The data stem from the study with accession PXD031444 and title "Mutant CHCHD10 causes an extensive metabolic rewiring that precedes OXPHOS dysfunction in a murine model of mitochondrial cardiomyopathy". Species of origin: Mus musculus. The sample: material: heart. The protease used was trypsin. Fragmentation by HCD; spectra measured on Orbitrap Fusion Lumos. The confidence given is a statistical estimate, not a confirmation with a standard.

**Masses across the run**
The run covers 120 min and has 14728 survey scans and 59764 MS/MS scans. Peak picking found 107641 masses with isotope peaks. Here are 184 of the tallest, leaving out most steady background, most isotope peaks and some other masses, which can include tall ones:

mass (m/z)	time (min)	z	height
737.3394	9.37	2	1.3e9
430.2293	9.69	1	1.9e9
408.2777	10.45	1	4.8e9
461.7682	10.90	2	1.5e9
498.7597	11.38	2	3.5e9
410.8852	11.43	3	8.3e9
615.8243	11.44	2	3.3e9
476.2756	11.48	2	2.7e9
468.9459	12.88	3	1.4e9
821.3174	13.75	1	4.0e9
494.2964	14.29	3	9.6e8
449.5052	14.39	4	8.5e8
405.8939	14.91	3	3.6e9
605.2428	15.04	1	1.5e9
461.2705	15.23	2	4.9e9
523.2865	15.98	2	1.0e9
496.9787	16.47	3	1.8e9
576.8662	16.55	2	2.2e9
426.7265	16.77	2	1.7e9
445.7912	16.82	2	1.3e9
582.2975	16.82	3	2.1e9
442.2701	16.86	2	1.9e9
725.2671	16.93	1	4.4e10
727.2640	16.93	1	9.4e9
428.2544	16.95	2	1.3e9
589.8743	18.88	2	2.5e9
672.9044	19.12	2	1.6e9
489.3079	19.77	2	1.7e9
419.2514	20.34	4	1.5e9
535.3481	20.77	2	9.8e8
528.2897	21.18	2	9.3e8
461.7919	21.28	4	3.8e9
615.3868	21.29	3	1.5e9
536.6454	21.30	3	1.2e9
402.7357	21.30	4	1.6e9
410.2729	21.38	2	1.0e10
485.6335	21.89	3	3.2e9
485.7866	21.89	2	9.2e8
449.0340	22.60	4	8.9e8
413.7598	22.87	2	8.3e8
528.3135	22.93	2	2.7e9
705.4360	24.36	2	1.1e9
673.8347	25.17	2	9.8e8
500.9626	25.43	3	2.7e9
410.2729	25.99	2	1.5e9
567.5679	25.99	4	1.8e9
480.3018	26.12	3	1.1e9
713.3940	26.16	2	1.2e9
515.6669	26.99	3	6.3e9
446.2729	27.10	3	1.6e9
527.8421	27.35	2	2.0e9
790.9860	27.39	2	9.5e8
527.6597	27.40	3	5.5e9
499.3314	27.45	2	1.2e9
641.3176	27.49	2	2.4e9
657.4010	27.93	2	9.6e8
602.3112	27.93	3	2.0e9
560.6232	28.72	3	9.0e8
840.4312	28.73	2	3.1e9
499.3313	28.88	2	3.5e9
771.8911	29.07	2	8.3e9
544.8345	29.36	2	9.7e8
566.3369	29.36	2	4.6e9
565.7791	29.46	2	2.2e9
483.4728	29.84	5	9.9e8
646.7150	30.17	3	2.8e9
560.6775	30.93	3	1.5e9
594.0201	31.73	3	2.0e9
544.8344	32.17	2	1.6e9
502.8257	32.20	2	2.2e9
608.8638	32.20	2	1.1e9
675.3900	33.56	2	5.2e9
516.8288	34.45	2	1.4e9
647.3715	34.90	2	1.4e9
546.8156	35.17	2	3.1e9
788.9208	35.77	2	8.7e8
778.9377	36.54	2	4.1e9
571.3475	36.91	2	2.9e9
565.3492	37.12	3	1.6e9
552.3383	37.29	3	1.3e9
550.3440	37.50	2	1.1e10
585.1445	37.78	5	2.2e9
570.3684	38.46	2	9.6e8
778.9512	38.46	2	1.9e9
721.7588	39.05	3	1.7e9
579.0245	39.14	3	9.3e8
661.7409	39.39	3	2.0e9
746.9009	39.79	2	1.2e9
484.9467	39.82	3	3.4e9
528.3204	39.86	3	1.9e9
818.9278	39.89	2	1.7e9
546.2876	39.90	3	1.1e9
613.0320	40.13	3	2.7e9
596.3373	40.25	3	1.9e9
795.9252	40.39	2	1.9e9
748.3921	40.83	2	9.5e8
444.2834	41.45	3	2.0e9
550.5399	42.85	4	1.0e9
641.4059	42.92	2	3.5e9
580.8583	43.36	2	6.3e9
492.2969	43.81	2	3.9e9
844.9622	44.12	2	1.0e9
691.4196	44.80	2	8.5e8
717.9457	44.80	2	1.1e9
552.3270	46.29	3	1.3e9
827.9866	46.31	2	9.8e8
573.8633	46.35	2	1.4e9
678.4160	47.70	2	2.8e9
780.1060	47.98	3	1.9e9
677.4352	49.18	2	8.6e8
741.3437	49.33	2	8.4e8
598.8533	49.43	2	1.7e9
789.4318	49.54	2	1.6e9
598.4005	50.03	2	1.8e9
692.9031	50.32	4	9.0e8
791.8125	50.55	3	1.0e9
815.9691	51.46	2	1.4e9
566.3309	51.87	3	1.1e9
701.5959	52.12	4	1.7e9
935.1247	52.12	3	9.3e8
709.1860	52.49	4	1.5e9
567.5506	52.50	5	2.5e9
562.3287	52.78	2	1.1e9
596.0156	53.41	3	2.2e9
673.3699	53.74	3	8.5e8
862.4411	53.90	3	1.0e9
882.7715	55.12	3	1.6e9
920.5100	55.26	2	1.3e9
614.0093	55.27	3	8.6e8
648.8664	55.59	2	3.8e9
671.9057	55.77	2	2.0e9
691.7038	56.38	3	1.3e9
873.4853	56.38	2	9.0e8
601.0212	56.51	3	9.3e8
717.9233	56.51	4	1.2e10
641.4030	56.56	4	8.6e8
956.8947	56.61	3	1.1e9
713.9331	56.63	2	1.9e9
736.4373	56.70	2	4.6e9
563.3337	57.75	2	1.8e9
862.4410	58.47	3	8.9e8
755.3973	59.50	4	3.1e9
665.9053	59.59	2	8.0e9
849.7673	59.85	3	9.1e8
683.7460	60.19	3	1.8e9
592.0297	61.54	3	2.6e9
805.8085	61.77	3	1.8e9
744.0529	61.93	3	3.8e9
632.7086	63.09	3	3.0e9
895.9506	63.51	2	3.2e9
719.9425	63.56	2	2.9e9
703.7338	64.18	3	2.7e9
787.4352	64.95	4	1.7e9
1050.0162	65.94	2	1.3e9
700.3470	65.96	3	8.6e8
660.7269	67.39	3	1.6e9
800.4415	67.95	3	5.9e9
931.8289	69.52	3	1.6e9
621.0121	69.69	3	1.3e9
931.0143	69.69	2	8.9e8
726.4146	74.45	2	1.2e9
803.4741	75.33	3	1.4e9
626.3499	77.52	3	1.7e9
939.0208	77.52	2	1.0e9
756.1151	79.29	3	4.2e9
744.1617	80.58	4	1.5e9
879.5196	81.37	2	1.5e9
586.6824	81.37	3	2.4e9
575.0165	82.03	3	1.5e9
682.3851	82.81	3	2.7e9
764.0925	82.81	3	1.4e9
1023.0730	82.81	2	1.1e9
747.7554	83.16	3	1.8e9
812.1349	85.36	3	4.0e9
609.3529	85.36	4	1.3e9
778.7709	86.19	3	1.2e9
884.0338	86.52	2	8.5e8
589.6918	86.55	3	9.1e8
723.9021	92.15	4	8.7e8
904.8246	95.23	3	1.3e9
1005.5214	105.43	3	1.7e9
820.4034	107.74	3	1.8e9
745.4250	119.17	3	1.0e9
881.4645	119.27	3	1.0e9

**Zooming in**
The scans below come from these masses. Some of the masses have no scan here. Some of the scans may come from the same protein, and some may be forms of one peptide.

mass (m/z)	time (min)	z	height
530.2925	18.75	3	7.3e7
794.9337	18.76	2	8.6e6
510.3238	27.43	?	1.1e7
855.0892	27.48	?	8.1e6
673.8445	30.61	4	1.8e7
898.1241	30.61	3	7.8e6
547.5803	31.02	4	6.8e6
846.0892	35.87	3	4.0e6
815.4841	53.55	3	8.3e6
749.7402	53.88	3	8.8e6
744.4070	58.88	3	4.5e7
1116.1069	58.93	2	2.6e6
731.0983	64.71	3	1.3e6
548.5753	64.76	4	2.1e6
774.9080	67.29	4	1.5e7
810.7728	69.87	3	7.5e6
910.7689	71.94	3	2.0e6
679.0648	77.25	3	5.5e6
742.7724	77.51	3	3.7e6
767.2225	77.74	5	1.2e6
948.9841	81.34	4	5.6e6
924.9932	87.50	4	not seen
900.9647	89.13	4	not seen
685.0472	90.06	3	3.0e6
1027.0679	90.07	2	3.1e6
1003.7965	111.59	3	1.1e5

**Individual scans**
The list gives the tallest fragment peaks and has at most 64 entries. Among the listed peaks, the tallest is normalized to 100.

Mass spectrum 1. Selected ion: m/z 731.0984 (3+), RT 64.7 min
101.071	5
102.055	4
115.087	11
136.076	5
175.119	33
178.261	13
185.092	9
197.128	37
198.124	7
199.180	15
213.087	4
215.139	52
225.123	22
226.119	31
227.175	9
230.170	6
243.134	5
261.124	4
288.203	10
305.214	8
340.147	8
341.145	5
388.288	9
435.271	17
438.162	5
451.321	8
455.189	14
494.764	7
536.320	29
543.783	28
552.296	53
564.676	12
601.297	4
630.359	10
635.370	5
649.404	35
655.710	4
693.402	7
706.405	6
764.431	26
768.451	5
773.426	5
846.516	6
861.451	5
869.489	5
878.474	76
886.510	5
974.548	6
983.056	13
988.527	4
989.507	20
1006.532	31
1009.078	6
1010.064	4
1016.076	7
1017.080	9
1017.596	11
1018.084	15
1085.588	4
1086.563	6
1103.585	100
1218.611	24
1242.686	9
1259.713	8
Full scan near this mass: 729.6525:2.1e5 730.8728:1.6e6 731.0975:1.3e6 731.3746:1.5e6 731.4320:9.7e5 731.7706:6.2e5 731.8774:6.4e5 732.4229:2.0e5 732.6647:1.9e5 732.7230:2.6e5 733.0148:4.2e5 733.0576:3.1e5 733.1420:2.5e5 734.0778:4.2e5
Assignments: 102.055 [imm E]; 136.076 [imm Y]; 175.119 [y1]; 199.180 [a2]; 227.175 [b2]; 305.214 [intact tag]; 630.359 [y10++]; 655.710 [y14+++]; 693.402 [y15+++]; 773.426 [y6]; 846.516 [y11++]; 869.489 [y7-NH3]; 886.510 [y7]; 974.548 [y14-NH3++]; 983.056 [y14++]; 1009.078 [b15++]; 1242.686 [y10-NH3]; 1259.713 [y10]
Call: ILASDK[+304.2071]PYILAEELRR
Chance of being right: 85%

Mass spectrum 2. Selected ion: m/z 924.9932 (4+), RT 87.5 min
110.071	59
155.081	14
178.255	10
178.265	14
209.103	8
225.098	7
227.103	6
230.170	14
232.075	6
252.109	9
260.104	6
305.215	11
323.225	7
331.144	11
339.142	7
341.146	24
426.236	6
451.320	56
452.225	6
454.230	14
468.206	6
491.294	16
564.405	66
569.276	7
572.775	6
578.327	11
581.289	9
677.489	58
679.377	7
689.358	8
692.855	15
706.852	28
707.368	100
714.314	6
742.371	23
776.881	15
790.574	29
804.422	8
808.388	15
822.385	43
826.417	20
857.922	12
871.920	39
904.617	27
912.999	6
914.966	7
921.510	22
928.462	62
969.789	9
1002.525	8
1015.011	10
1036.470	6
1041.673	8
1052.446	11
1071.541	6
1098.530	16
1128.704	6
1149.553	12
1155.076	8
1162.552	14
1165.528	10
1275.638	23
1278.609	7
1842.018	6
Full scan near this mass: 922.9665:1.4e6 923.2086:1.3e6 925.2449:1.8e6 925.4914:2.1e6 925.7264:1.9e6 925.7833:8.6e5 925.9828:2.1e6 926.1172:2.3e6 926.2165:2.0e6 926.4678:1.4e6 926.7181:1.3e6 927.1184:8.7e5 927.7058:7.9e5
Assignments: 110.071 [imm H]; 209.103 [internal HA]; 225.098 [internal SH]; 227.103 [internal EP]; 232.075 [internal AC[+57.0215]]; 252.109 [internal HN]; 260.104 [internal C[+57.0215]V]; 305.215 [intact tag]; 331.144 [internal AC[+57.0215]V]; 339.142 [internal SHN]; 341.146 [internal PEN]; 451.320 [y1]; 452.225 [internal SHNI]; 454.230 [internal IPEN]; 468.206 [internal HAC[+57.0215]V]; 491.294 [b1]; 564.405 [y2]; 569.276 [internal PPTC[+57.0215]L]; 578.327 [b2]; 677.489 [y3]; 679.377 [a3]; 689.358 [b3-H2O]; 706.852 [b9++]; 707.368 [b3]; 714.314 [internal PENIME]; 742.371 [b10++]; 790.574 [y4]; 804.422 [b4]; 822.385 [b11++]; 871.920 [b12++]; 904.617 [y5]; 912.999 [y13-NH3++]; 921.510 [y13++]; 928.462 [b13++]; 969.789 [b22+++]; 1002.525 [b6]; 1041.673 [y6]; 1098.530 [b16++]; 1128.704 [y7]; 1155.076 [b17++]; 1162.552 [b7]; 1275.638 [b8]; 1842.018 [y13]
Call: [+304.2071]-WSEPPTC[+57.0215]LHAC[+57.0215]VIPENIMESHNIILK[+304.2071]
Chance of being right: 90%

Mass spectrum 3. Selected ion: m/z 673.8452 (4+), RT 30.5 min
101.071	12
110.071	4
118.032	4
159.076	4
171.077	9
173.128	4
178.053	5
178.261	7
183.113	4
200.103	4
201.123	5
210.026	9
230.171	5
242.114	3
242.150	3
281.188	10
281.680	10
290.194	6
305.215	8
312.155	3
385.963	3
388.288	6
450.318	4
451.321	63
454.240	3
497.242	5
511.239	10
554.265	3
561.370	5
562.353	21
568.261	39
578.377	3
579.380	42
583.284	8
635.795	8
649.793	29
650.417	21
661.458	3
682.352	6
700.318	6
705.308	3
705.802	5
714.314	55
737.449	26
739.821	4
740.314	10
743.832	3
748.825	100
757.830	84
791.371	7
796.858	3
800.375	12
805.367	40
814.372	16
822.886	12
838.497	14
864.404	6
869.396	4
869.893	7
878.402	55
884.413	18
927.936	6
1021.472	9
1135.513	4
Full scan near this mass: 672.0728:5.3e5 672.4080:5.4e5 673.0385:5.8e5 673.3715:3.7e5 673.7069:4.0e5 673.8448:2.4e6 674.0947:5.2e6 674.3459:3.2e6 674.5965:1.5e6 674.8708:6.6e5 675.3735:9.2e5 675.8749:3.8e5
Assignments: 101.071 [imm Q]; 110.071 [imm H]; 159.076 [internal SA]; 173.128 [internal SI-CO]; 183.113 [internal SI-H2O]; 200.103 [internal AQ]; 201.123 [internal SI]; 242.150 [internal IQ]; 281.680 [y2-NH3++]; 290.194 [y2++]; 305.215 [intact tag]; 451.321 [y1]; 454.240 [b4]; 511.239 [b9++]; 561.370 [y2-H2O]; 562.353 [y2-NH3]; 568.261 [b10++]; 579.380 [y2]; 583.284 [b5]; 649.793 [b11++]; 650.417 [y3]; 682.352 [b6]; 705.308 [b12-H2O++]; 705.802 [b12-NH3++]; 714.314 [b12++]; 737.449 [y4]; 748.825 [b13-H2O++]; 757.830 [b13++]; 805.367 [b14-H2O++]; 814.372 [b14++]; 838.497 [y5]; 869.396 [b15-H2O++]; 869.893 [b15-NH3++]; 878.402 [b15++]; 884.413 [b8]; 927.936 [b16++]; 1021.472 [b9]; 1135.513 [b10]
Call: RAPEEVSDHNYESIQVTSAQK[+304.2071]
Chance of being right: 99%

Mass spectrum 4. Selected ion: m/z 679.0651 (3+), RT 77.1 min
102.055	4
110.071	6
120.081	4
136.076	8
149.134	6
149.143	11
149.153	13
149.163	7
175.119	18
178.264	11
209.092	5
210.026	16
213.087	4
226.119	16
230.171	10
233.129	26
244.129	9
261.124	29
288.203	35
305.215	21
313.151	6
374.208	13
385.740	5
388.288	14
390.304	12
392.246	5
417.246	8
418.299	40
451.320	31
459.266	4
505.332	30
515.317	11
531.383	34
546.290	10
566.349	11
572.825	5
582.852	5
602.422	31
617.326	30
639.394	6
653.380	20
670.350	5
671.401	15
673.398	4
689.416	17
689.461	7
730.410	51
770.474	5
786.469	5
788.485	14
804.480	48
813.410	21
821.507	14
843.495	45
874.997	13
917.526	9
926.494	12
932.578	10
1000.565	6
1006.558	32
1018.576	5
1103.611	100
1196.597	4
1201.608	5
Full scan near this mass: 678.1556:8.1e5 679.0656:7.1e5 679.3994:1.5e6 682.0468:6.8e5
Relative to scan 1, this peptide measures about 156.10 Da lighter. The peaks in common include scan 1's y1. Moved by the same mass: that scan's y6 to 617.326 (y5 here), y7 to 730.410 (y6 here), y10 to 1103.611 (y9 here).
Assignments: 102.055 [imm E]; 136.076 [imm Y]; 175.119 [y1]; 288.203 [y2]; 305.215 [intact tag]; 374.208 [internal PYI]; 417.246 [y3]; 515.317 [b7++]; 546.290 [y4]; 617.326 [y5]; 730.410 [y6]; 843.495 [y7]; 932.578 [b6]; 1006.558 [y8]; 1103.611 [y9]
Call: ILASDK[+304.2071]PYILAEELR
Chance of being right: 99%

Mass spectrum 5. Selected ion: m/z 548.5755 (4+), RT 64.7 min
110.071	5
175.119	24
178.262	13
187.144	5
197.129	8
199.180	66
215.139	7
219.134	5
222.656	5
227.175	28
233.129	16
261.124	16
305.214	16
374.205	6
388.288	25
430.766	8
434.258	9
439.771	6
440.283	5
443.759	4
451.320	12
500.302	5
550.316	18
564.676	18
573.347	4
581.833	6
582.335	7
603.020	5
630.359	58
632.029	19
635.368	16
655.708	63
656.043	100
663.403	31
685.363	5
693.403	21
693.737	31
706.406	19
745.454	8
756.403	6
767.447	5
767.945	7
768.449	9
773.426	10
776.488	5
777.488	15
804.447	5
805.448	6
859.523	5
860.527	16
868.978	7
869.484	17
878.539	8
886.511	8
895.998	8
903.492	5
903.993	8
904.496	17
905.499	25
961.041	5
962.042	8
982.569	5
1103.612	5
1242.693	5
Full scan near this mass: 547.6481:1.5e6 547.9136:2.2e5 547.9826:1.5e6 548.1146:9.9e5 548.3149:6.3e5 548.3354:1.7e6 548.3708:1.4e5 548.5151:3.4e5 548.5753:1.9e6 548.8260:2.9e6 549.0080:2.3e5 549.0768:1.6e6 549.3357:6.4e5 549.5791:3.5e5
The same neutral mass as scan 1, in a different charge state and at about the same time. The peaks in common include scan 1's b2, y1, y6, y7, y10++, y14+++ and y15+++.
Assignments: 175.119 [y1]; 199.180 [a2]; 222.656 [y3++]; 227.175 [b2]; 233.129 [internal PY-CO]; 261.124 [internal PY]; 305.214 [intact tag]; 374.205 [internal PYI]; 443.759 [y7++]; 500.302 [y8++]; 564.676 [y11+++]; 573.347 [y4]; 581.833 [y9++]; 582.335 [y9++ isotope]; 603.020 [y12+++]; 630.359 [y10++]; 632.029 [y13+++]; 635.368 [internal SDK[+304.2071]]; 655.708 [y14+++]; 656.043 [y14+++ isotope]; 685.363 [y5-NH3]; 693.403 [y15+++]; 693.737 [y15+++ isotope]; 706.406 [internal ASDK[+304.2071]]; 745.454 [b11++]; 756.403 [y6-NH3]; 773.426 [y6]; 869.484 [y7-NH3]; 886.511 [y7]; 982.569 [y8-NH3]; 1242.693 [y10-NH3]
Call: ILASDK[+304.2071]PYILAEELRR
Chance of being right: 99%

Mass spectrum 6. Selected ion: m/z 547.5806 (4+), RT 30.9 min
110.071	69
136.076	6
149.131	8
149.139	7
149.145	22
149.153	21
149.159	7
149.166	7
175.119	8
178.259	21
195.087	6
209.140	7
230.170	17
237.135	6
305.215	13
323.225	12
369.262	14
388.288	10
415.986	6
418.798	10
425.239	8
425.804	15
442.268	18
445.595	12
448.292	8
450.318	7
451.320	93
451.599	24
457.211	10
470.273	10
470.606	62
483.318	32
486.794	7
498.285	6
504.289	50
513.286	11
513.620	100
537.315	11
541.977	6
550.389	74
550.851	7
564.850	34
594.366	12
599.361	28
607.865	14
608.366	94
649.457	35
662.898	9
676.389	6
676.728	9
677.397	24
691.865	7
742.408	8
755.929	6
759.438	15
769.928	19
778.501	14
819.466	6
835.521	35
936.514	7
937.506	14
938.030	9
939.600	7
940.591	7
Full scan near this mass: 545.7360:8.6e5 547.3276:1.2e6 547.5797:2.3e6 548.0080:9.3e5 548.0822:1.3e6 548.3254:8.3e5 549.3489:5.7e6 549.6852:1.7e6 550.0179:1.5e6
Assignments: 110.071 [imm H]; 136.076 [imm Y]; 195.087 [internal HG]; 305.215 [intact tag]; 369.262 [b1++]; 418.798 [b2++]; 451.320 [y1]; 451.599 [b6+++]; 470.606 [b7+++]; 483.318 [b3++]; 486.794 [y6++]; 513.620 [b8+++]; 550.389 [y2]; 564.850 [b4++]; 599.361 [b5-H2O++]; 608.366 [b5++]; 649.457 [y3]; 769.928 [b8++]; 778.501 [y4]; 819.466 [b9++]; 835.521 [y5]
Call: [+304.2071]-K[+304.2071]VEYSHGEVVK[+304.2071]
Chance of being right: 99%

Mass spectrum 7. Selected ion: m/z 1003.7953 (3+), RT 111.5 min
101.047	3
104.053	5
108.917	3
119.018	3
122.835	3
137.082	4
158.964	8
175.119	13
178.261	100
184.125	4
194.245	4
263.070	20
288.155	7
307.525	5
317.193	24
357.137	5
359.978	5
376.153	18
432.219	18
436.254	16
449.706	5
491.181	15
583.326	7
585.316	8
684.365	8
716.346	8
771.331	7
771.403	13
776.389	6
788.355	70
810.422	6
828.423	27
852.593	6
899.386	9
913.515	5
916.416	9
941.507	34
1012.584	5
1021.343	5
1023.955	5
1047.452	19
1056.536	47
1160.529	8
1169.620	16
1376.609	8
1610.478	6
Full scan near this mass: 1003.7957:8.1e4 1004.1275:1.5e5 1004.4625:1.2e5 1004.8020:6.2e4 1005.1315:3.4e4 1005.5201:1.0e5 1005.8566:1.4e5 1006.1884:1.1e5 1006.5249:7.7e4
Assignments: 104.053 [imm M]; 175.119 [y1]; 263.070 [internal M[+15.9949]D]; 317.193 [y3]; 376.153 [internal DLM[+15.9949]]; 432.219 [y4]; 436.254 [b1]; 449.706 [y9-H2O++]; 491.181 [internal DLM[+15.9949]D]; 583.326 [b2]; 684.365 [b3]; 771.331 [y8-NH3]; 771.403 [b4]; 788.355 [y8]; 828.423 [b5]; 899.386 [y9-NH3]; 913.515 [a6]; 916.416 [y9]; 941.507 [b6]; 1047.452 [y10]; 1056.536 [b7]; 1160.529 [y11]; 1169.620 [b8]; 1376.609 [y13]
Call: [+304.2071]-MFTSGIDLM[+15.9949]DMASELMQPSGDDAAR
Chance of being right: 85%
Runners-up: [+304.2071]-MFTSGIDLMDM[+15.9949]ASELMQPSGDDAAR, probability 15%
The site of the modification is ambiguous.

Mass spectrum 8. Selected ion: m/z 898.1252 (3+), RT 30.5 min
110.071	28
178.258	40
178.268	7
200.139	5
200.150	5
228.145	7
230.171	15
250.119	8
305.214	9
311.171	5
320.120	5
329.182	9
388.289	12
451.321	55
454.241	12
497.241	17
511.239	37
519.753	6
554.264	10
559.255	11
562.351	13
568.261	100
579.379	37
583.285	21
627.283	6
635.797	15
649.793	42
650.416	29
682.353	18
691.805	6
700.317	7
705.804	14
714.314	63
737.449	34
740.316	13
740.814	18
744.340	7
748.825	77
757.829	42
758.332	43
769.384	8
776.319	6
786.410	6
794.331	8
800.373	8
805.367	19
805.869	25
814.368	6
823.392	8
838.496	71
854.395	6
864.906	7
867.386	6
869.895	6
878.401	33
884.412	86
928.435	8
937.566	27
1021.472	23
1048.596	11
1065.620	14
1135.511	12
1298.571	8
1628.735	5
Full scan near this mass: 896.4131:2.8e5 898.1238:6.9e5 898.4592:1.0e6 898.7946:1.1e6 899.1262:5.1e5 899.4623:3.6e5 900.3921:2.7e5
The same neutral mass as scan 3, in a different charge state and at about the same time. Shared peaks include scan 3's b13++, b14++, b15++, y1, y2, y3, y4 and y5.
Assignments: 110.071 [imm H]; 200.150 [a2]; 228.145 [b2]; 305.214 [intact tag]; 311.171 [internal SIQ-H2O]; 329.182 [internal SIQ]; 451.321 [y1]; 454.241 [b4]; 511.239 [b9++]; 559.255 [b10-H2O++]; 562.351 [y2-NH3]; 568.261 [b10++]; 579.379 [y2]; 583.285 [b5]; 649.793 [b11++]; 650.416 [y3]; 682.353 [b6]; 705.804 [b12-NH3++]; 714.314 [b12++]; 737.449 [y4]; 748.825 [b13-H2O++]; 757.829 [b13++]; 758.332 [b13++ isotope]; 769.384 [b7]; 805.367 [b14-H2O++]; 805.869 [b14-H2O++ isotope]; 814.368 [b14++]; 838.496 [y5]; 867.386 [b8-NH3]; 869.895 [b15-NH3++]; 878.401 [b15++]; 884.412 [b8]; 937.566 [y6]; 1021.472 [b9]; 1048.596 [y7-NH3]; 1065.620 [y7]; 1135.511 [b10]; 1298.571 [b11]
Call: RAPEEVSDHNYESIQVTSAQK[+304.2071]
Chance of being right: 99%

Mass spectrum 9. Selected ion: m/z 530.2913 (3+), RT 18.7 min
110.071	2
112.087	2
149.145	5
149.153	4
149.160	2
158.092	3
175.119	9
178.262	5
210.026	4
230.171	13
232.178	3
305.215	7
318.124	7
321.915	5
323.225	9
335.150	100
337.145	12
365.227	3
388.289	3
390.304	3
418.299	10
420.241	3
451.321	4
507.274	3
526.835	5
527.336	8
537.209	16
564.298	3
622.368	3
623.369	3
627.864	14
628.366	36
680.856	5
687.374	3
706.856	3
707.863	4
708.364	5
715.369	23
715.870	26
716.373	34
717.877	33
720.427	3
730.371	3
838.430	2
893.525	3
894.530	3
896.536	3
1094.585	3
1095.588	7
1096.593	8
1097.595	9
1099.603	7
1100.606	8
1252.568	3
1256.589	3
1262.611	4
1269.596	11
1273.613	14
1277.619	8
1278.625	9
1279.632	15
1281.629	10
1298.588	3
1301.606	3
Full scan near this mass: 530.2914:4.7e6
Assignments: 112.087 [imm R-NH3]; 158.092 [y1-NH3]; 175.119 [y1]; 305.215 [intact tag]; 318.124 [y2-NH3]; 335.150 [y2]; 390.304 [a1]; 418.299 [b1]; 526.835 [b4++]; 537.209 [y4]; 627.864 [b6++]
Call: [+304.2071]-ISK[+304.2071]DSDC[+57.0215]R
Chance of being right: 95%

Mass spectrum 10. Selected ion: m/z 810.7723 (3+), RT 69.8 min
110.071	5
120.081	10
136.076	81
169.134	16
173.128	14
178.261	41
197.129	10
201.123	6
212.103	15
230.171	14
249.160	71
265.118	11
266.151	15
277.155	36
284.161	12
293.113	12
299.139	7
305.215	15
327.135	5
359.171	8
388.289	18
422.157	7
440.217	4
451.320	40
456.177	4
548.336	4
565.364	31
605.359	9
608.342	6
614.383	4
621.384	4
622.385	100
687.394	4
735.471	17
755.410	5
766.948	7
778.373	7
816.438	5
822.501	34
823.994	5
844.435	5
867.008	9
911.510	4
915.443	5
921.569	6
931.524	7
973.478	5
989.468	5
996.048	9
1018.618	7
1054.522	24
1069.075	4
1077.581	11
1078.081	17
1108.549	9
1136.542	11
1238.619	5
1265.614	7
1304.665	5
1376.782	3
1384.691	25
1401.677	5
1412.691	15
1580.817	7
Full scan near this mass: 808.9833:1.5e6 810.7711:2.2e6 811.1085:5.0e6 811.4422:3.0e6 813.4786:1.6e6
Assignments: 120.081 [imm F]; 136.076 [imm Y]; 169.134 [internal PV-CO]; 173.128 [internal SL-CO]; 197.129 [internal PV]; 201.123 [internal SL]; 212.103 [internal PN]; 249.160 [a2]; 265.118 [internal YE-CO]; 266.151 [internal PVS-H2O]; 277.155 [b2]; 284.161 [internal PVS]; 293.113 [internal YE]; 299.139 [internal YY-CO]; 305.215 [intact tag]; 327.135 [internal YY]; 359.171 [internal PNF]; 422.157 [internal YEE]; 440.217 [b3]; 451.320 [y1]; 456.177 [internal YYE]; 548.336 [y2-NH3]; 565.364 [y2]; 605.359 [y3-NH3]; 622.385 [y3]; 735.471 [y4]; 766.948 [y11++]; 822.501 [y5]; 867.008 [y13++]; 921.569 [y6]; 931.524 [y14++]; 996.048 [y15++]; 1018.618 [y7]; 1054.522 [b8]; 1069.075 [y16-NH3++]; 1077.581 [y16++]; 1078.081 [y16++ isotope]; 1265.614 [b10]; 1376.782 [y10]; 1384.691 [a11]; 1412.691 [b11]
Call: LYYEESLRPNFPVSIGNK[+304.2071]
Chance of being right: 99%

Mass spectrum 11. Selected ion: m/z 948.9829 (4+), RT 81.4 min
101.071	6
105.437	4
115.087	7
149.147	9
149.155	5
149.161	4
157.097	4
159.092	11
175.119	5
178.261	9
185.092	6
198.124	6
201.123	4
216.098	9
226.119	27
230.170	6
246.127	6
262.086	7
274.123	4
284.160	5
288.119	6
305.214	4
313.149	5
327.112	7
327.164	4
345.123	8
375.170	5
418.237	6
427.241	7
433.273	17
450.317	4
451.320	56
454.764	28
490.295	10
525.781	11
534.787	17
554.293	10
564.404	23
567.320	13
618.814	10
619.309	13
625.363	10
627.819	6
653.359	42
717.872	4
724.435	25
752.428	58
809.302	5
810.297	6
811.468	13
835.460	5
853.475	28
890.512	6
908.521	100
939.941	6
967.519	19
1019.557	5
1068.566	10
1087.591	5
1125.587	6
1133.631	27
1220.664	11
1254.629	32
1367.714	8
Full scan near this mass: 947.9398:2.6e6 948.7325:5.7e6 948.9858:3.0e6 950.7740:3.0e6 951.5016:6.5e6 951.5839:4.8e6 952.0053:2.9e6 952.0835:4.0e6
Assignments: 101.071 [imm Q]; 157.097 [internal SP-CO]; 159.092 [imm W]; 185.092 [internal SP]; 198.124 [internal PQ-CO]; 201.123 [internal VT]; 216.098 [internal TN]; 226.119 [internal PQ]; 246.127 [internal C[+57.0215]L-CO]; 262.086 [internal TC[+57.0215]]; 274.123 [internal C[+57.0215]L]; 288.119 [internal TGE]; 305.214 [intact tag]; 313.149 [internal SPQ]; 327.112 [internal PSC[+57.0215]-H2O]; 345.123 [internal PSC[+57.0215]]; 375.170 [internal ITC[+57.0215]]; 433.273 [b1]; 451.320 [y1]; 454.764 [y5++]; 490.295 [b2]; 564.404 [y2]; 567.320 [y7++]; 625.363 [a3]; 653.359 [b3]; 724.435 [y3]; 752.428 [b4]; 811.468 [y4]; 835.460 [b5-H2O]; 853.475 [b5]; 890.512 [y5-H2O]; 908.521 [y5]; 967.519 [b6]; 1019.557 [y6-NH3]; 1068.566 [b7]; 1125.587 [b8]; 1133.631 [y7]; 1220.664 [y8]; 1254.629 [b9]; 1367.714 [b10]
Call: [+304.2071]-QGYVTNTGEISGSITC[+57.0215]LQNGWSPQPSC[+57.0215]IK[+304.2071] isolated at M+2
Chance of being right: 50%
Runners-up: [+304.2071]-QGYVTNTGEISGSITC[+57.0215]LQN[+0.9840]GWSPQPSC[+57.0215]IK[+304.2071] isolated at M+1, probability 45%
The 1 Da shift has two readings: isotope or deamidation.

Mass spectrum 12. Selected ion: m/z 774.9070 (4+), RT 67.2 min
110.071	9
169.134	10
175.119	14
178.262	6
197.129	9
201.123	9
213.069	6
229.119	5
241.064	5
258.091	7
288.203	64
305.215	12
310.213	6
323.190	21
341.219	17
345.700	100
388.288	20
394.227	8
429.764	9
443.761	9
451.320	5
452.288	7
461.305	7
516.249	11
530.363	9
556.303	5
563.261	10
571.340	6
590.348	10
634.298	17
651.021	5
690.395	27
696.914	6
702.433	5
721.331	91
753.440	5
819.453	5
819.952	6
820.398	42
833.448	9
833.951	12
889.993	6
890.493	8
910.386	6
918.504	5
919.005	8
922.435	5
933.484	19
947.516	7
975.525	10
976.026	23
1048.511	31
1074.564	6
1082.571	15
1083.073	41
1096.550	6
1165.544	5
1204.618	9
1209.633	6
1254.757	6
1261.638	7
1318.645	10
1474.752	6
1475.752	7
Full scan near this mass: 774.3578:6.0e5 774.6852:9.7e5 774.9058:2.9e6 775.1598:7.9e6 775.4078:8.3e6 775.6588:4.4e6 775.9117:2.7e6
Assignments: 110.071 [imm H]; 169.134 [internal PV-CO]; 175.119 [y1]; 197.129 [internal PV]; 201.123 [internal DL-CO]; 229.119 [internal DL]; 258.091 [b2]; 288.203 [y2]; 305.215 [intact tag]; 310.213 [internal PVI]; 345.700 [b3++]; 394.227 [b4++]; 443.761 [b5++]; 452.288 [internal PVIAA]; 516.249 [y9-NH3++]; 530.363 [internal PK[+304.2071]]; 563.261 [y4]; 571.340 [b8++]; 634.298 [y5]; 690.395 [b3]; 721.331 [y6]; 753.440 [b12++]; 820.398 [y7]; 833.448 [b13++]; 833.951 [b13++ isotope]; 889.993 [b14++]; 890.493 [b14++ isotope]; 918.504 [b15++]; 919.005 [b15++ isotope]; 933.484 [y8]; 975.525 [b17++]; 1048.511 [y9]; 1082.571 [b19++]; 1254.757 [b9]; 1318.645 [y13]
Call: C[+57.0215]PK[+304.2071]PVIAAIHGGC[+57.0215]IGGGVDLVSAC[+57.0215]DIR
Chance of being right: 99%

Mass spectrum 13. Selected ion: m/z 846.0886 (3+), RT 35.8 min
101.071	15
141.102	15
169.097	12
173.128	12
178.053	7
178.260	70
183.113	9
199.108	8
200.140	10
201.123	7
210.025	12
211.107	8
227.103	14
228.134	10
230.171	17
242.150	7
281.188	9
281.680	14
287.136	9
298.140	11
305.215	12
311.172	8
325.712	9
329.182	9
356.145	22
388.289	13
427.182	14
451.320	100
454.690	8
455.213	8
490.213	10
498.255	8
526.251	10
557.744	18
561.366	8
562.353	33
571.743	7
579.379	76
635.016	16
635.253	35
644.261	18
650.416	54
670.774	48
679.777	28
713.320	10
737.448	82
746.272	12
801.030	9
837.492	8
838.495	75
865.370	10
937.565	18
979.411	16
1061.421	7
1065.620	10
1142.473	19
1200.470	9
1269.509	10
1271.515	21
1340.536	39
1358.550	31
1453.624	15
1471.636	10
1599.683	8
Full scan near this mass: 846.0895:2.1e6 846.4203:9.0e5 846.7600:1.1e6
Relative to scan 3, this peptide measures about 156.11 Da lighter. Recurring here: scan 3's y1, y2, y3, y4 and y5. Shifted by that mass: scan 3's b4 to 298.140 (b3 here), b5 to 427.182 (b4 here), b6 to 526.251 (b5 here), b9 to 865.370 (b8 here), b10 to 979.411 (b9 here).
Assignments: 101.071 [imm Q]; 141.102 [a2]; 169.097 [b2]; 173.128 [internal SI-CO]; 183.113 [internal SI-H2O]; 199.108 [internal PE-CO]; 200.140 [internal QV-CO]; 201.123 [internal SI]; 227.103 [internal PE]; 228.134 [internal QV]; 242.150 [internal IQ]; 281.680 [y2-NH3++]; 287.136 [internal SAQ]; 298.140 [b3]; 305.215 [intact tag]; 311.172 [internal SIQ-H2O]; 325.712 [y3++]; 329.182 [internal SIQ]; 356.145 [internal PEE]; 427.182 [b4]; 451.320 [y1]; 455.213 [internal PEEV]; 490.213 [b9++]; 498.255 [a5]; 526.251 [b5]; 561.366 [y2-H2O]; 562.353 [y2-NH3]; 571.743 [b10++]; 579.379 [y2]; 650.416 [y3]; 670.774 [b12-H2O++]; 679.777 [b12++]; 737.448 [y4]; 838.495 [y5]; 865.370 [b8]; 937.565 [y6]; 979.411 [b9]; 1065.620 [y7]; 1142.473 [b10]; 1271.515 [b11]; 1340.536 [b12-H2O]; 1358.550 [b12]; 1453.624 [b13-H2O]; 1471.636 [b13]; 1599.683 [b14]
Call: APEEVSDHNYESIQVTSAQK[+304.2071]
Chance of being right: 99%

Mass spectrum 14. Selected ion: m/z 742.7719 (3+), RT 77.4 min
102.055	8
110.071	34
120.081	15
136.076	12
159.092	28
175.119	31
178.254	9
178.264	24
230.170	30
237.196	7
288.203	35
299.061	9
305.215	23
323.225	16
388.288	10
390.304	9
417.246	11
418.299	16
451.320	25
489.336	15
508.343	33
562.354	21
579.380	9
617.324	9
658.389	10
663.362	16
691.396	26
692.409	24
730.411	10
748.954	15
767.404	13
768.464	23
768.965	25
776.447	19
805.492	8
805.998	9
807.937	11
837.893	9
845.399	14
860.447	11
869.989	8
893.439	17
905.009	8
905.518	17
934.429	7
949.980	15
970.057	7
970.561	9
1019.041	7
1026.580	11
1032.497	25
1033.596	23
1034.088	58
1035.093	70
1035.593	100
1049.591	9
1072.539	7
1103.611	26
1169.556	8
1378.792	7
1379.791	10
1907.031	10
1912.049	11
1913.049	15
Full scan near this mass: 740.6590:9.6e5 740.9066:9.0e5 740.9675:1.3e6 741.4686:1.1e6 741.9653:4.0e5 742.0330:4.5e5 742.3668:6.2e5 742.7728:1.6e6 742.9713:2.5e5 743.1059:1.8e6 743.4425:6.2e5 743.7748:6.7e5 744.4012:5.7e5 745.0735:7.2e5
Against scan 4, this peptide measures about 191.12 Da heavier. Recurring here: scan 4's y1, y2, y3, y5, y6 and y9.
Assignments: 102.055 [imm E]; 136.076 [imm Y]; 175.119 [y1]; 288.203 [y2]; 305.215 [intact tag]; 390.304 [a1]; 417.246 [y3]; 418.299 [b1]; 489.336 [b2]; 562.354 [b5++]; 617.324 [y5]; 691.396 [b4]; 692.409 [b7++]; 730.411 [y6]; 748.954 [b8++]; 768.464 [y10++]; 768.965 [y10++ isotope]; 805.492 [b9++]; 805.998 [b9++ isotope]; 905.009 [y13++]; 970.057 [b12++]; 970.561 [b12++ isotope]; 1103.611 [y9]
Call: [+304.2071]-LASDK[+304.2071]PYILAEELR
Chance of being right: 99%

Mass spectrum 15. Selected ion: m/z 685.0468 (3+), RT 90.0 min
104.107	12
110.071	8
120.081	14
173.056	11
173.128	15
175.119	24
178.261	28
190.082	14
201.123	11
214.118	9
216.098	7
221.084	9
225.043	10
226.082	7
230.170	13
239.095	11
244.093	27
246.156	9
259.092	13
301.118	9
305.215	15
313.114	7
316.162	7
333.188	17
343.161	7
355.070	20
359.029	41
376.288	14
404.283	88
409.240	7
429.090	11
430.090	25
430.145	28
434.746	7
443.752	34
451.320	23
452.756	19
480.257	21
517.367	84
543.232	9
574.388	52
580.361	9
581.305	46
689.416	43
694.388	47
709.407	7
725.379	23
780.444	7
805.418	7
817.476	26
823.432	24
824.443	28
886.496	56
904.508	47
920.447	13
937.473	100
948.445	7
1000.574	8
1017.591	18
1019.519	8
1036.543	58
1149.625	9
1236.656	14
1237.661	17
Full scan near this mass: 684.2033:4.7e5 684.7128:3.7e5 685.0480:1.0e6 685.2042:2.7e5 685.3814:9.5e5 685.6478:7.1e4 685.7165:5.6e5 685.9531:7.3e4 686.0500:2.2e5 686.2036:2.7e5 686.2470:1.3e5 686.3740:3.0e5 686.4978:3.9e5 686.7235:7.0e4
Assignments: 120.081 [imm F]; 173.056 [internal GN[+0.9840]]; 173.128 [internal SL-CO]; 175.119 [y1]; 201.123 [internal SL]; 214.118 [internal VN]; 216.098 [internal QS]; 244.093 [internal N[+0.9840]Q]; 246.156 [y2]; 305.215 [intact tag]; 316.162 [y3-NH3]; 333.188 [y3]; 343.161 [internal VNE]; 376.288 [a1]; 404.283 [b1]; 480.257 [y4]; 517.367 [b2]; 574.388 [b3]; 581.305 [y5]; 689.416 [b4]; 694.388 [y6]; 805.418 [y7-H2O]; 817.476 [b5]; 823.432 [y7]; 886.496 [b6-H2O]; 904.508 [b6]; 920.447 [y8-NH3]; 937.473 [y8]; 1017.591 [b7]; 1019.519 [y9-NH3]; 1036.543 [y9]; 1149.625 [y10]; 1236.656 [y11]; 1237.661 [y11 isotope]
Call: [+304.2071]-VIGN[+0.9840]QSLVNELTFSAR
Chance of being right: 98%

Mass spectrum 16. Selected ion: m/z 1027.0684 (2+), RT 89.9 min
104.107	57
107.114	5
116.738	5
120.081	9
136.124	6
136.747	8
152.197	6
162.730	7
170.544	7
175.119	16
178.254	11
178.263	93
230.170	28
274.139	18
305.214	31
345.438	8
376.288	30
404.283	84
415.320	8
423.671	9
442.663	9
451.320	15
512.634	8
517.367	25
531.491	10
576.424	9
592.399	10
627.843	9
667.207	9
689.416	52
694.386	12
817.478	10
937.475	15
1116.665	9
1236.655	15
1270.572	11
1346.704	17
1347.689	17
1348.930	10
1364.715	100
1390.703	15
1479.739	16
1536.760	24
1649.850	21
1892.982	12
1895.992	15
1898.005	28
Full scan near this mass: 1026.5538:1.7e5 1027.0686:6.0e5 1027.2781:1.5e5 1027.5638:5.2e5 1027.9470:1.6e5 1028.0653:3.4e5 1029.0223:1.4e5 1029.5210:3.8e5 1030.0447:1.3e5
Same neutral mass as scan 15, in a different charge state and at about the same time. The peaks in common include scan 15's b1, b2, b4, b5, y1, y6, y8 and y11.
Assignments: 120.081 [imm F]; 175.119 [y1]; 305.214 [intact tag]; 376.288 [a1]; 404.283 [b1]; 517.367 [b2]; 689.416 [b4]; 694.386 [y6]; 817.478 [b5]; 937.475 [y8]; 1116.665 [b8]; 1236.655 [y11]; 1346.704 [y12-H2O]; 1347.689 [y12-NH3]; 1364.715 [y12]; 1479.739 [y13]; 1536.760 [y14]; 1649.850 [y15]
Call: [+304.2071]-VIGN[+0.9840]QSLVNELTFSAR
Chance of being right: 99%

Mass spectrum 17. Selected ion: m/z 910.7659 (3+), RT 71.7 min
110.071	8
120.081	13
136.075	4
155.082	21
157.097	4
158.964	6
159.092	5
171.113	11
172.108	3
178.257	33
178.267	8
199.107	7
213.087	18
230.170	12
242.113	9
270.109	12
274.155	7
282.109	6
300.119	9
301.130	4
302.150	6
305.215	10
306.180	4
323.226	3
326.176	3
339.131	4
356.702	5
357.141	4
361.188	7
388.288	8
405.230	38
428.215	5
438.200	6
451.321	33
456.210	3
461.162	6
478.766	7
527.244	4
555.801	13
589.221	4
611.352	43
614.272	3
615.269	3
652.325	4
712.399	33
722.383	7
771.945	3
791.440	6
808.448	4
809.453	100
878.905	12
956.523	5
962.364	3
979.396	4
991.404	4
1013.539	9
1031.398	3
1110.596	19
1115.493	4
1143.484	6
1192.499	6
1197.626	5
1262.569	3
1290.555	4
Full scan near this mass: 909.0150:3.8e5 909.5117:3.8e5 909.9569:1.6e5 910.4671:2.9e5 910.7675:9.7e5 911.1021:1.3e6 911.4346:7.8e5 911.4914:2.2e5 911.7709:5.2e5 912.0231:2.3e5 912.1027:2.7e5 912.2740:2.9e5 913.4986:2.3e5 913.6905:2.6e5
Assignments: 110.071 [imm H]; 120.081 [imm F]; 136.075 [imm Y]; 155.082 [internal GP]; 157.097 [b2]; 159.092 [imm W]; 171.113 [internal PT-CO]; 199.107 [internal PT]; 213.087 [internal PD]; 242.113 [internal SPG]; 270.109 [internal GPD]; 282.109 [internal PDS-H2O]; 300.119 [internal PDS]; 301.130 [internal YH]; 302.150 [internal PGF]; 305.215 [intact tag]; 306.180 [y2++]; 356.702 [y3++]; 357.141 [internal GPDS]; 405.230 [y4++]; 428.215 [a5]; 438.200 [b5-H2O]; 451.321 [y1]; 456.210 [b5]; 461.162 [internal C[+57.0215]YH]; 478.766 [y5++]; 527.244 [internal PDSVQ]; 555.801 [y7++]; 589.221 [internal QC[+57.0215]YH]; 611.352 [y2]; 712.399 [y3]; 791.440 [y4-H2O]; 809.453 [y4]; 956.523 [y5]; 1013.539 [y6]; 1110.596 [y7]; 1115.493 [a10]; 1143.484 [b10]; 1197.626 [y8]; 1262.569 [a11]; 1290.555 [b11]
Call: VGPDSVQC[+57.0215]YHFGWSPGFPTC[+57.0215]K[+304.2071]
Chance of being right: 99%

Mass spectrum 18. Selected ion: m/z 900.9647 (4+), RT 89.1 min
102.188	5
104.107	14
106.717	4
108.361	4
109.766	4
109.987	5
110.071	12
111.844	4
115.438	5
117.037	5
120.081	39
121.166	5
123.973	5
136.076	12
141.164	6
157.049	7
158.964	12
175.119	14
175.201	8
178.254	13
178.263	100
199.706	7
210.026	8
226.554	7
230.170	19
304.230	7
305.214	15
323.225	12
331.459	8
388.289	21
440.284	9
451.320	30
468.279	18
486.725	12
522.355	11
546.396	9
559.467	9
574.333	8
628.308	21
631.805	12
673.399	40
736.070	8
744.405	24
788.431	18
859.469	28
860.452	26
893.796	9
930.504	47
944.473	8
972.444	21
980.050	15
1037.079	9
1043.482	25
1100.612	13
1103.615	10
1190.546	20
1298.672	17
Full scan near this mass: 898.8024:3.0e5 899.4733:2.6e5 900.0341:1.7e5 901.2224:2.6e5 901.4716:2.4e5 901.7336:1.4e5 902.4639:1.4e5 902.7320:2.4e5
Assignments: 120.081 [imm F]; 136.076 [imm Y]; 175.119 [y1]; 305.214 [intact tag]; 440.284 [a1]; 468.279 [b1]; 574.333 [y5]; 628.308 [b2]; 673.399 [y6]; 788.431 [y7]; 859.469 [y8]; 930.504 [y9]; 972.444 [b5]; 1043.482 [b6]; 1100.612 [y11]; 1190.546 [b7]; 1298.672 [y13-CH4SO]
Call: [+304.2071]-YC[+57.0215]TQDAFFQIK[+304.2071]EVDM[+15.9949]GLAADVGTLQR
Chance of being right: 90%

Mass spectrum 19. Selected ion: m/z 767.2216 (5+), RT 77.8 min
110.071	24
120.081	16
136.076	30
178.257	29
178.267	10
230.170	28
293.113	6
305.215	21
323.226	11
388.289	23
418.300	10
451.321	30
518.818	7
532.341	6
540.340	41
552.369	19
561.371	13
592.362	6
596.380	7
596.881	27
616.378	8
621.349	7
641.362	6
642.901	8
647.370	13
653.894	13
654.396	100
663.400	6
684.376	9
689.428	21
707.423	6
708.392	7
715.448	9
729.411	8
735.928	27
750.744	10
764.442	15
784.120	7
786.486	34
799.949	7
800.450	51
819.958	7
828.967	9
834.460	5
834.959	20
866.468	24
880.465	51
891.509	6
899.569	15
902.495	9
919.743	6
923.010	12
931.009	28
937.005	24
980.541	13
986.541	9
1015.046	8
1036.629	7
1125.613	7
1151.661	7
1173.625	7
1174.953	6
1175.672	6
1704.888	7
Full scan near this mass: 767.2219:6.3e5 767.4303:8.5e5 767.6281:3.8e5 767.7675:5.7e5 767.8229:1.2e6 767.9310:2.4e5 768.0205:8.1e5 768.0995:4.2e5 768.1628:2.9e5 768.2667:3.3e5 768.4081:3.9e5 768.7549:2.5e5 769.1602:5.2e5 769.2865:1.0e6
Assignments: 110.071 [imm H]; 120.081 [imm F]; 136.076 [imm Y]; 293.113 [internal YE]; 305.215 [intact tag]; 418.300 [b1]; 451.321 [y1]; 532.341 [b2]; 540.340 [b4++]; 552.369 [y2]; 561.371 [y4++]; 596.881 [b5++]; 642.901 [y5++]; 647.370 [b3]; 654.396 [b6++]; 689.428 [y3]; 707.423 [y6++]; 735.928 [b7++]; 764.442 [y7++]; 800.450 [b8++]; 819.958 [y8-H2O++]; 828.967 [y8++]; 880.465 [b9++]; 902.495 [y9++]; 931.009 [y10++]; 937.005 [b10++]; 980.541 [y11++]; 986.541 [b11++]; 1015.046 [b12++]
Call: [+304.2071]-LNDK[+304.2071]LDYEC[+57.0215]LVGFENEYK[+304.2071]HTK[+304.2071]
Chance of being right: 99%

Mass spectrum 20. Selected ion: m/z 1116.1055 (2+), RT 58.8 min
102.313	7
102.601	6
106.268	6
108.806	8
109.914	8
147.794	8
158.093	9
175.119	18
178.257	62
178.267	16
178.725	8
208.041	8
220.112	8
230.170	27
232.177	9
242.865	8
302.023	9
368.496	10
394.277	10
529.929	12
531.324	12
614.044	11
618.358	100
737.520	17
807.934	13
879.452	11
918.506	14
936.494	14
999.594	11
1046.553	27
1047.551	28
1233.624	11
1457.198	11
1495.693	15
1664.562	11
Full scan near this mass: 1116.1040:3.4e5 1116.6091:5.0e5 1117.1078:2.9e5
Assignments: 158.093 [y1-NH3]; 175.119 [y1]; 531.324 [y5]; 618.358 [y6]; 737.520 [b1]; 879.452 [b11++]; 999.594 [b3]; 1046.553 [y10]; 1047.551 [y10 isotope]
Call: [+304.2071]-K[+304.2071]MMADEALDSGLVSR
Chance of being right: 99%

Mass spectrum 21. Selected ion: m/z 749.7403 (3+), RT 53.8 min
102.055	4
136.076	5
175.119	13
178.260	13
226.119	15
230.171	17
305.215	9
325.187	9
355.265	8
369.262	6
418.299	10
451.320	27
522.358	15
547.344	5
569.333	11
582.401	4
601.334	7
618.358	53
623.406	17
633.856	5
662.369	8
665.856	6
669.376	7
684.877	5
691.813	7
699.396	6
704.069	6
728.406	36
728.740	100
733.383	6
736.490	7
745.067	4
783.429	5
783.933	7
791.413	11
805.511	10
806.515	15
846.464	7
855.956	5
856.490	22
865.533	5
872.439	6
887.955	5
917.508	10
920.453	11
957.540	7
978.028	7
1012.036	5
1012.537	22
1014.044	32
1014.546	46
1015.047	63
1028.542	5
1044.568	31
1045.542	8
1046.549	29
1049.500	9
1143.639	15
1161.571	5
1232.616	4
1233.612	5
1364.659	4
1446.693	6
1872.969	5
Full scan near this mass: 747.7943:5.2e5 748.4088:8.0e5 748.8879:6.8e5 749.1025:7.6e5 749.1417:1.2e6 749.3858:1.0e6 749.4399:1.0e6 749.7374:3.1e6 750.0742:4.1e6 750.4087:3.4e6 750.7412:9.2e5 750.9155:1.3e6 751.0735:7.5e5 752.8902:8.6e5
Relative to scan 20, the neutral mass is about 16.00 Da heavier. Recurring here: scan 20's y1, y6 and y10.
Assignments: 102.055 [imm E]; 175.119 [y1]; 305.215 [intact tag]; 369.262 [b1++]; 601.334 [b5++]; 618.358 [y6]; 665.856 [b6++]; 728.406 [precursor-CH4SO+++]; 733.383 [y7]; 846.464 [y8]; 917.508 [y9]; 1028.542 [y10-H2O]; 1046.549 [y10]; 1161.571 [y11]; 1232.616 [y12]; 1233.612 [y12 isotope]; 1446.693 [y14-CH4SO]
Call: [+304.2071]-K[+304.2071]MM[+15.9949]ADEALDSGLVSR
Chance of being right: 55%
Runners-up: [+304.2071]-K[+304.2071]M[+15.9949]MADEALDSGLVSR, probability 40%
The site of the modification is ambiguous.
Probably co-isolated: [+304.2071]-LEDEEEM[+15.9949]NAELTAK[+304.2071], 3+, precursor 749.38. Ions: 451.320 [y1]; 522.358 [y2]; 547.344 [b2]; 623.406 [y3]; 662.369 [b3]; 736.490 [y4]; 791.413 [b4]; 865.533 [y5]; 920.453 [b5]; 1049.500 [b6]

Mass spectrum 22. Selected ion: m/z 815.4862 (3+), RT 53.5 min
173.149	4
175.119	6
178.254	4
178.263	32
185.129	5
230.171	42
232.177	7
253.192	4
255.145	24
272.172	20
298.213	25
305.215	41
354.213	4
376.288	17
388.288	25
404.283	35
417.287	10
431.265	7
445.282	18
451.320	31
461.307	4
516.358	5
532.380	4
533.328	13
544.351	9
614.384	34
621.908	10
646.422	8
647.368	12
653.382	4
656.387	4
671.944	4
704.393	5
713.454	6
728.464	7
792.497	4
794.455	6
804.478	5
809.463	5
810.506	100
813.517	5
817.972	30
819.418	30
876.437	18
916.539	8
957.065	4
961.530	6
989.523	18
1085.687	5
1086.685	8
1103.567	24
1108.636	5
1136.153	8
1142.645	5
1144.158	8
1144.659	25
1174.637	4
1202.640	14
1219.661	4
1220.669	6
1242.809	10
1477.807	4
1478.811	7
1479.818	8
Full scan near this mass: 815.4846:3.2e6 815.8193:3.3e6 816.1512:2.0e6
Assignments: 305.215 [intact tag]; 376.288 [a1]; 404.283 [b1]; 451.320 [y1]; 532.380 [internal VK[+304.2071]]; 533.328 [b2]; 614.384 [y2]; 621.908 [y5++]; 646.422 [internal NVK[+304.2071]]; 647.368 [b3]; 704.393 [b4]; 713.454 [y3]; 728.464 [y7++]; 792.497 [y4-H2O]; 810.506 [y4]; 813.517 [y9++]; 817.972 [b10++]; 819.418 [b5]; 876.437 [b6]; 961.530 [a7]; 989.523 [b7]; 1103.567 [b8]; 1174.637 [a9]; 1202.640 [b9]; 1242.809 [y5]
Call: [+304.2071]-VENGDGINVK[+304.2071]PVYK[+304.2071]
Chance of being right: 75%
Runners-up: [+304.2071]-VENGDGLNVK[+304.2071]PVYK[+304.2071], probability 20%
Mass alone cannot separate the I and L versions.

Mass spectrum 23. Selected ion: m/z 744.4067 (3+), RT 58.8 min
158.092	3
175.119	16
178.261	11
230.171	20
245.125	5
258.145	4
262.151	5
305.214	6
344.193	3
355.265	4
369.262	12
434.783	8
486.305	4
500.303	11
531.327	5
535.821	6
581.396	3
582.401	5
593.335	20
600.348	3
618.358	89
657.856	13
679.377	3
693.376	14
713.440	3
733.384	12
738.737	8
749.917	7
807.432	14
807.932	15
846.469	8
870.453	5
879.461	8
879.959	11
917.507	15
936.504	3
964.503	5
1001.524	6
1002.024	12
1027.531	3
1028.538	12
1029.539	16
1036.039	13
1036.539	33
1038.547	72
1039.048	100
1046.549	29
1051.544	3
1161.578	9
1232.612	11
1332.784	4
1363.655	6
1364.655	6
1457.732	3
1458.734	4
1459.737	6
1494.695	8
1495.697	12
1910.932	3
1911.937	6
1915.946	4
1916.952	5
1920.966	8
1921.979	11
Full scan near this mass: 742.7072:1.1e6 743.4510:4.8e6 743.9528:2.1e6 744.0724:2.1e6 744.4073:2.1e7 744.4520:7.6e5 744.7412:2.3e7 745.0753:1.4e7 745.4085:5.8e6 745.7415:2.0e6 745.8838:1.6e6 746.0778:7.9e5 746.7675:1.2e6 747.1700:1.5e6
The same neutral mass as scan 20, in a different charge state and at about the same time. Shared peaks include scan 20's b11++, y1, y5, y6 and y10.
Assignments: 158.092 [y1-NH3]; 175.119 [y1]; 245.125 [y2-NH3]; 258.145 [internal SGL]; 262.151 [y2]; 305.214 [intact tag]; 344.193 [y3-NH3]; 369.262 [b1++]; 434.783 [b2++]; 500.303 [b3++]; 531.327 [y5]; 535.821 [b4++]; 593.335 [b5++]; 600.348 [y6-H2O]; 618.358 [y6]; 657.856 [b6++]; 693.376 [b7++]; 733.384 [y7]; 738.737 [precursor-NH3+++]; 749.917 [b8++]; 807.432 [b9++]; 807.932 [b9++ isotope]; 846.469 [y8]; 870.453 [b11-H2O++]; 879.461 [b11++]; 879.959 [b11++ isotope]; 917.507 [y9]; 1028.538 [y10-H2O]; 1046.549 [y10]; 1161.578 [y11]; 1232.612 [y12]; 1363.655 [y13]; 1364.655 [y13 isotope]; 1494.695 [y14]; 1495.697 [y14 isotope]
Call: [+304.2071]-K[+304.2071]MMADEALDSGLVSR
Chance of being right: 99%

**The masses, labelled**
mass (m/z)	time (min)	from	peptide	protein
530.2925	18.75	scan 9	[+304.2071]-ISK[+304.2071]DSDC[+57.0215]R	Ech1
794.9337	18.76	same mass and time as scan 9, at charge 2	[+304.2071]-ISK[+304.2071]DSDC[+57.0215]R	Ech1
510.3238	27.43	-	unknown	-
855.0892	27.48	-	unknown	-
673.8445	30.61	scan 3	RAPEEVSDHNYESIQVTSAQK[+304.2071]	Ech1
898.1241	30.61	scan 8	RAPEEVSDHNYESIQVTSAQK[+304.2071]	Ech1
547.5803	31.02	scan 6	[+304.2071]-K[+304.2071]VEYSHGEVVK[+304.2071]	Cfh
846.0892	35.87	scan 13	APEEVSDHNYESIQVTSAQK[+304.2071]	Ech1
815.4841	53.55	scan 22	[+304.2071]-VENGDGINVK[+304.2071]PVYK[+304.2071] (I or L uncertain)	Cfh
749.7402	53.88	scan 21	[+304.2071]-K[+304.2071]MM[+15.9949]ADEALDSGLVSR (site uncertain)	Ech1
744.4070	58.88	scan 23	[+304.2071]-K[+304.2071]MMADEALDSGLVSR	Ech1
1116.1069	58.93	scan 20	[+304.2071]-K[+304.2071]MMADEALDSGLVSR	Ech1
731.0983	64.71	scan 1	ILASDK[+304.2071]PYILAEELRR	Actn2
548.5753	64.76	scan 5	ILASDK[+304.2071]PYILAEELRR	Actn2
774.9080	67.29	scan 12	C[+57.0215]PK[+304.2071]PVIAAIHGGC[+57.0215]IGGGVDLVSAC[+57.0215]DIR	Ech1
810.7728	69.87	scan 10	LYYEESLRPNFPVSIGNK[+304.2071]	Cfh
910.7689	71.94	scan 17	VGPDSVQC[+57.0215]YHFGWSPGFPTC[+57.0215]K[+304.2071]	Cfh
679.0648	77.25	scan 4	ILASDK[+304.2071]PYILAEELR	Actn2
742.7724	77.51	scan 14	[+304.2071]-LASDK[+304.2071]PYILAEELR	Actn2
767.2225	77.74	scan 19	[+304.2071]-LNDK[+304.2071]LDYEC[+57.0215]LVGFENEYK[+304.2071]HTK[+304.2071]	Cfh
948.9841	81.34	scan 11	[+304.2071]-QGYVTNTGEISGSITC[+57.0215]LQNGWSPQPSC[+57.0215]IK[+304.2071] isolated at M+2 (uncertain)	Cfh
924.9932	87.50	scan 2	[+304.2071]-WSEPPTC[+57.0215]LHAC[+57.0215]VIPENIMESHNIILK[+304.2071]	Cfh
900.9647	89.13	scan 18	[+304.2071]-YC[+57.0215]TQDAFFQIK[+304.2071]EVDM[+15.9949]GLAADVGTLQR	Ech1
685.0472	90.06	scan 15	[+304.2071]-VIGN[+0.9840]QSLVNELTFSAR	Ech1
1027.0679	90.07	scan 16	[+304.2071]-VIGN[+0.9840]QSLVNELTFSAR	Ech1
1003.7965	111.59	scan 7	[+304.2071]-MFTSGIDLM[+15.9949]DMASELMQPSGDDAAR (site uncertain)	Ech1

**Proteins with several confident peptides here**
- Scans 1, 4, 5 and 14: 3 peptides of Alpha-actinin-2 (Actn2, Q9JI91). These scans cover residues 837-852 of its 894 residues.
- Scans 2, 6, 10, 11, 17, 19 and 22: 7 peptides of Complement factor H (Cfh, P06909). These scans cover residues 215-228, 335-352, 479-507, 528-548, 603-623, 645-655 and 1162-1187 of its 1234 residues.
- Scans 3, 7, 8, 9, 12, 13, 15, 16, 18, 20, 21 and 23: 8 peptides of Delta(3,5)-Delta(2,4)-dienoyl-CoA isomerase, mitochondrial (Ech1, O35459). These scans cover residues 44-64, 95-102, 112-136, 158-210 and 214-244 of its 327 residues.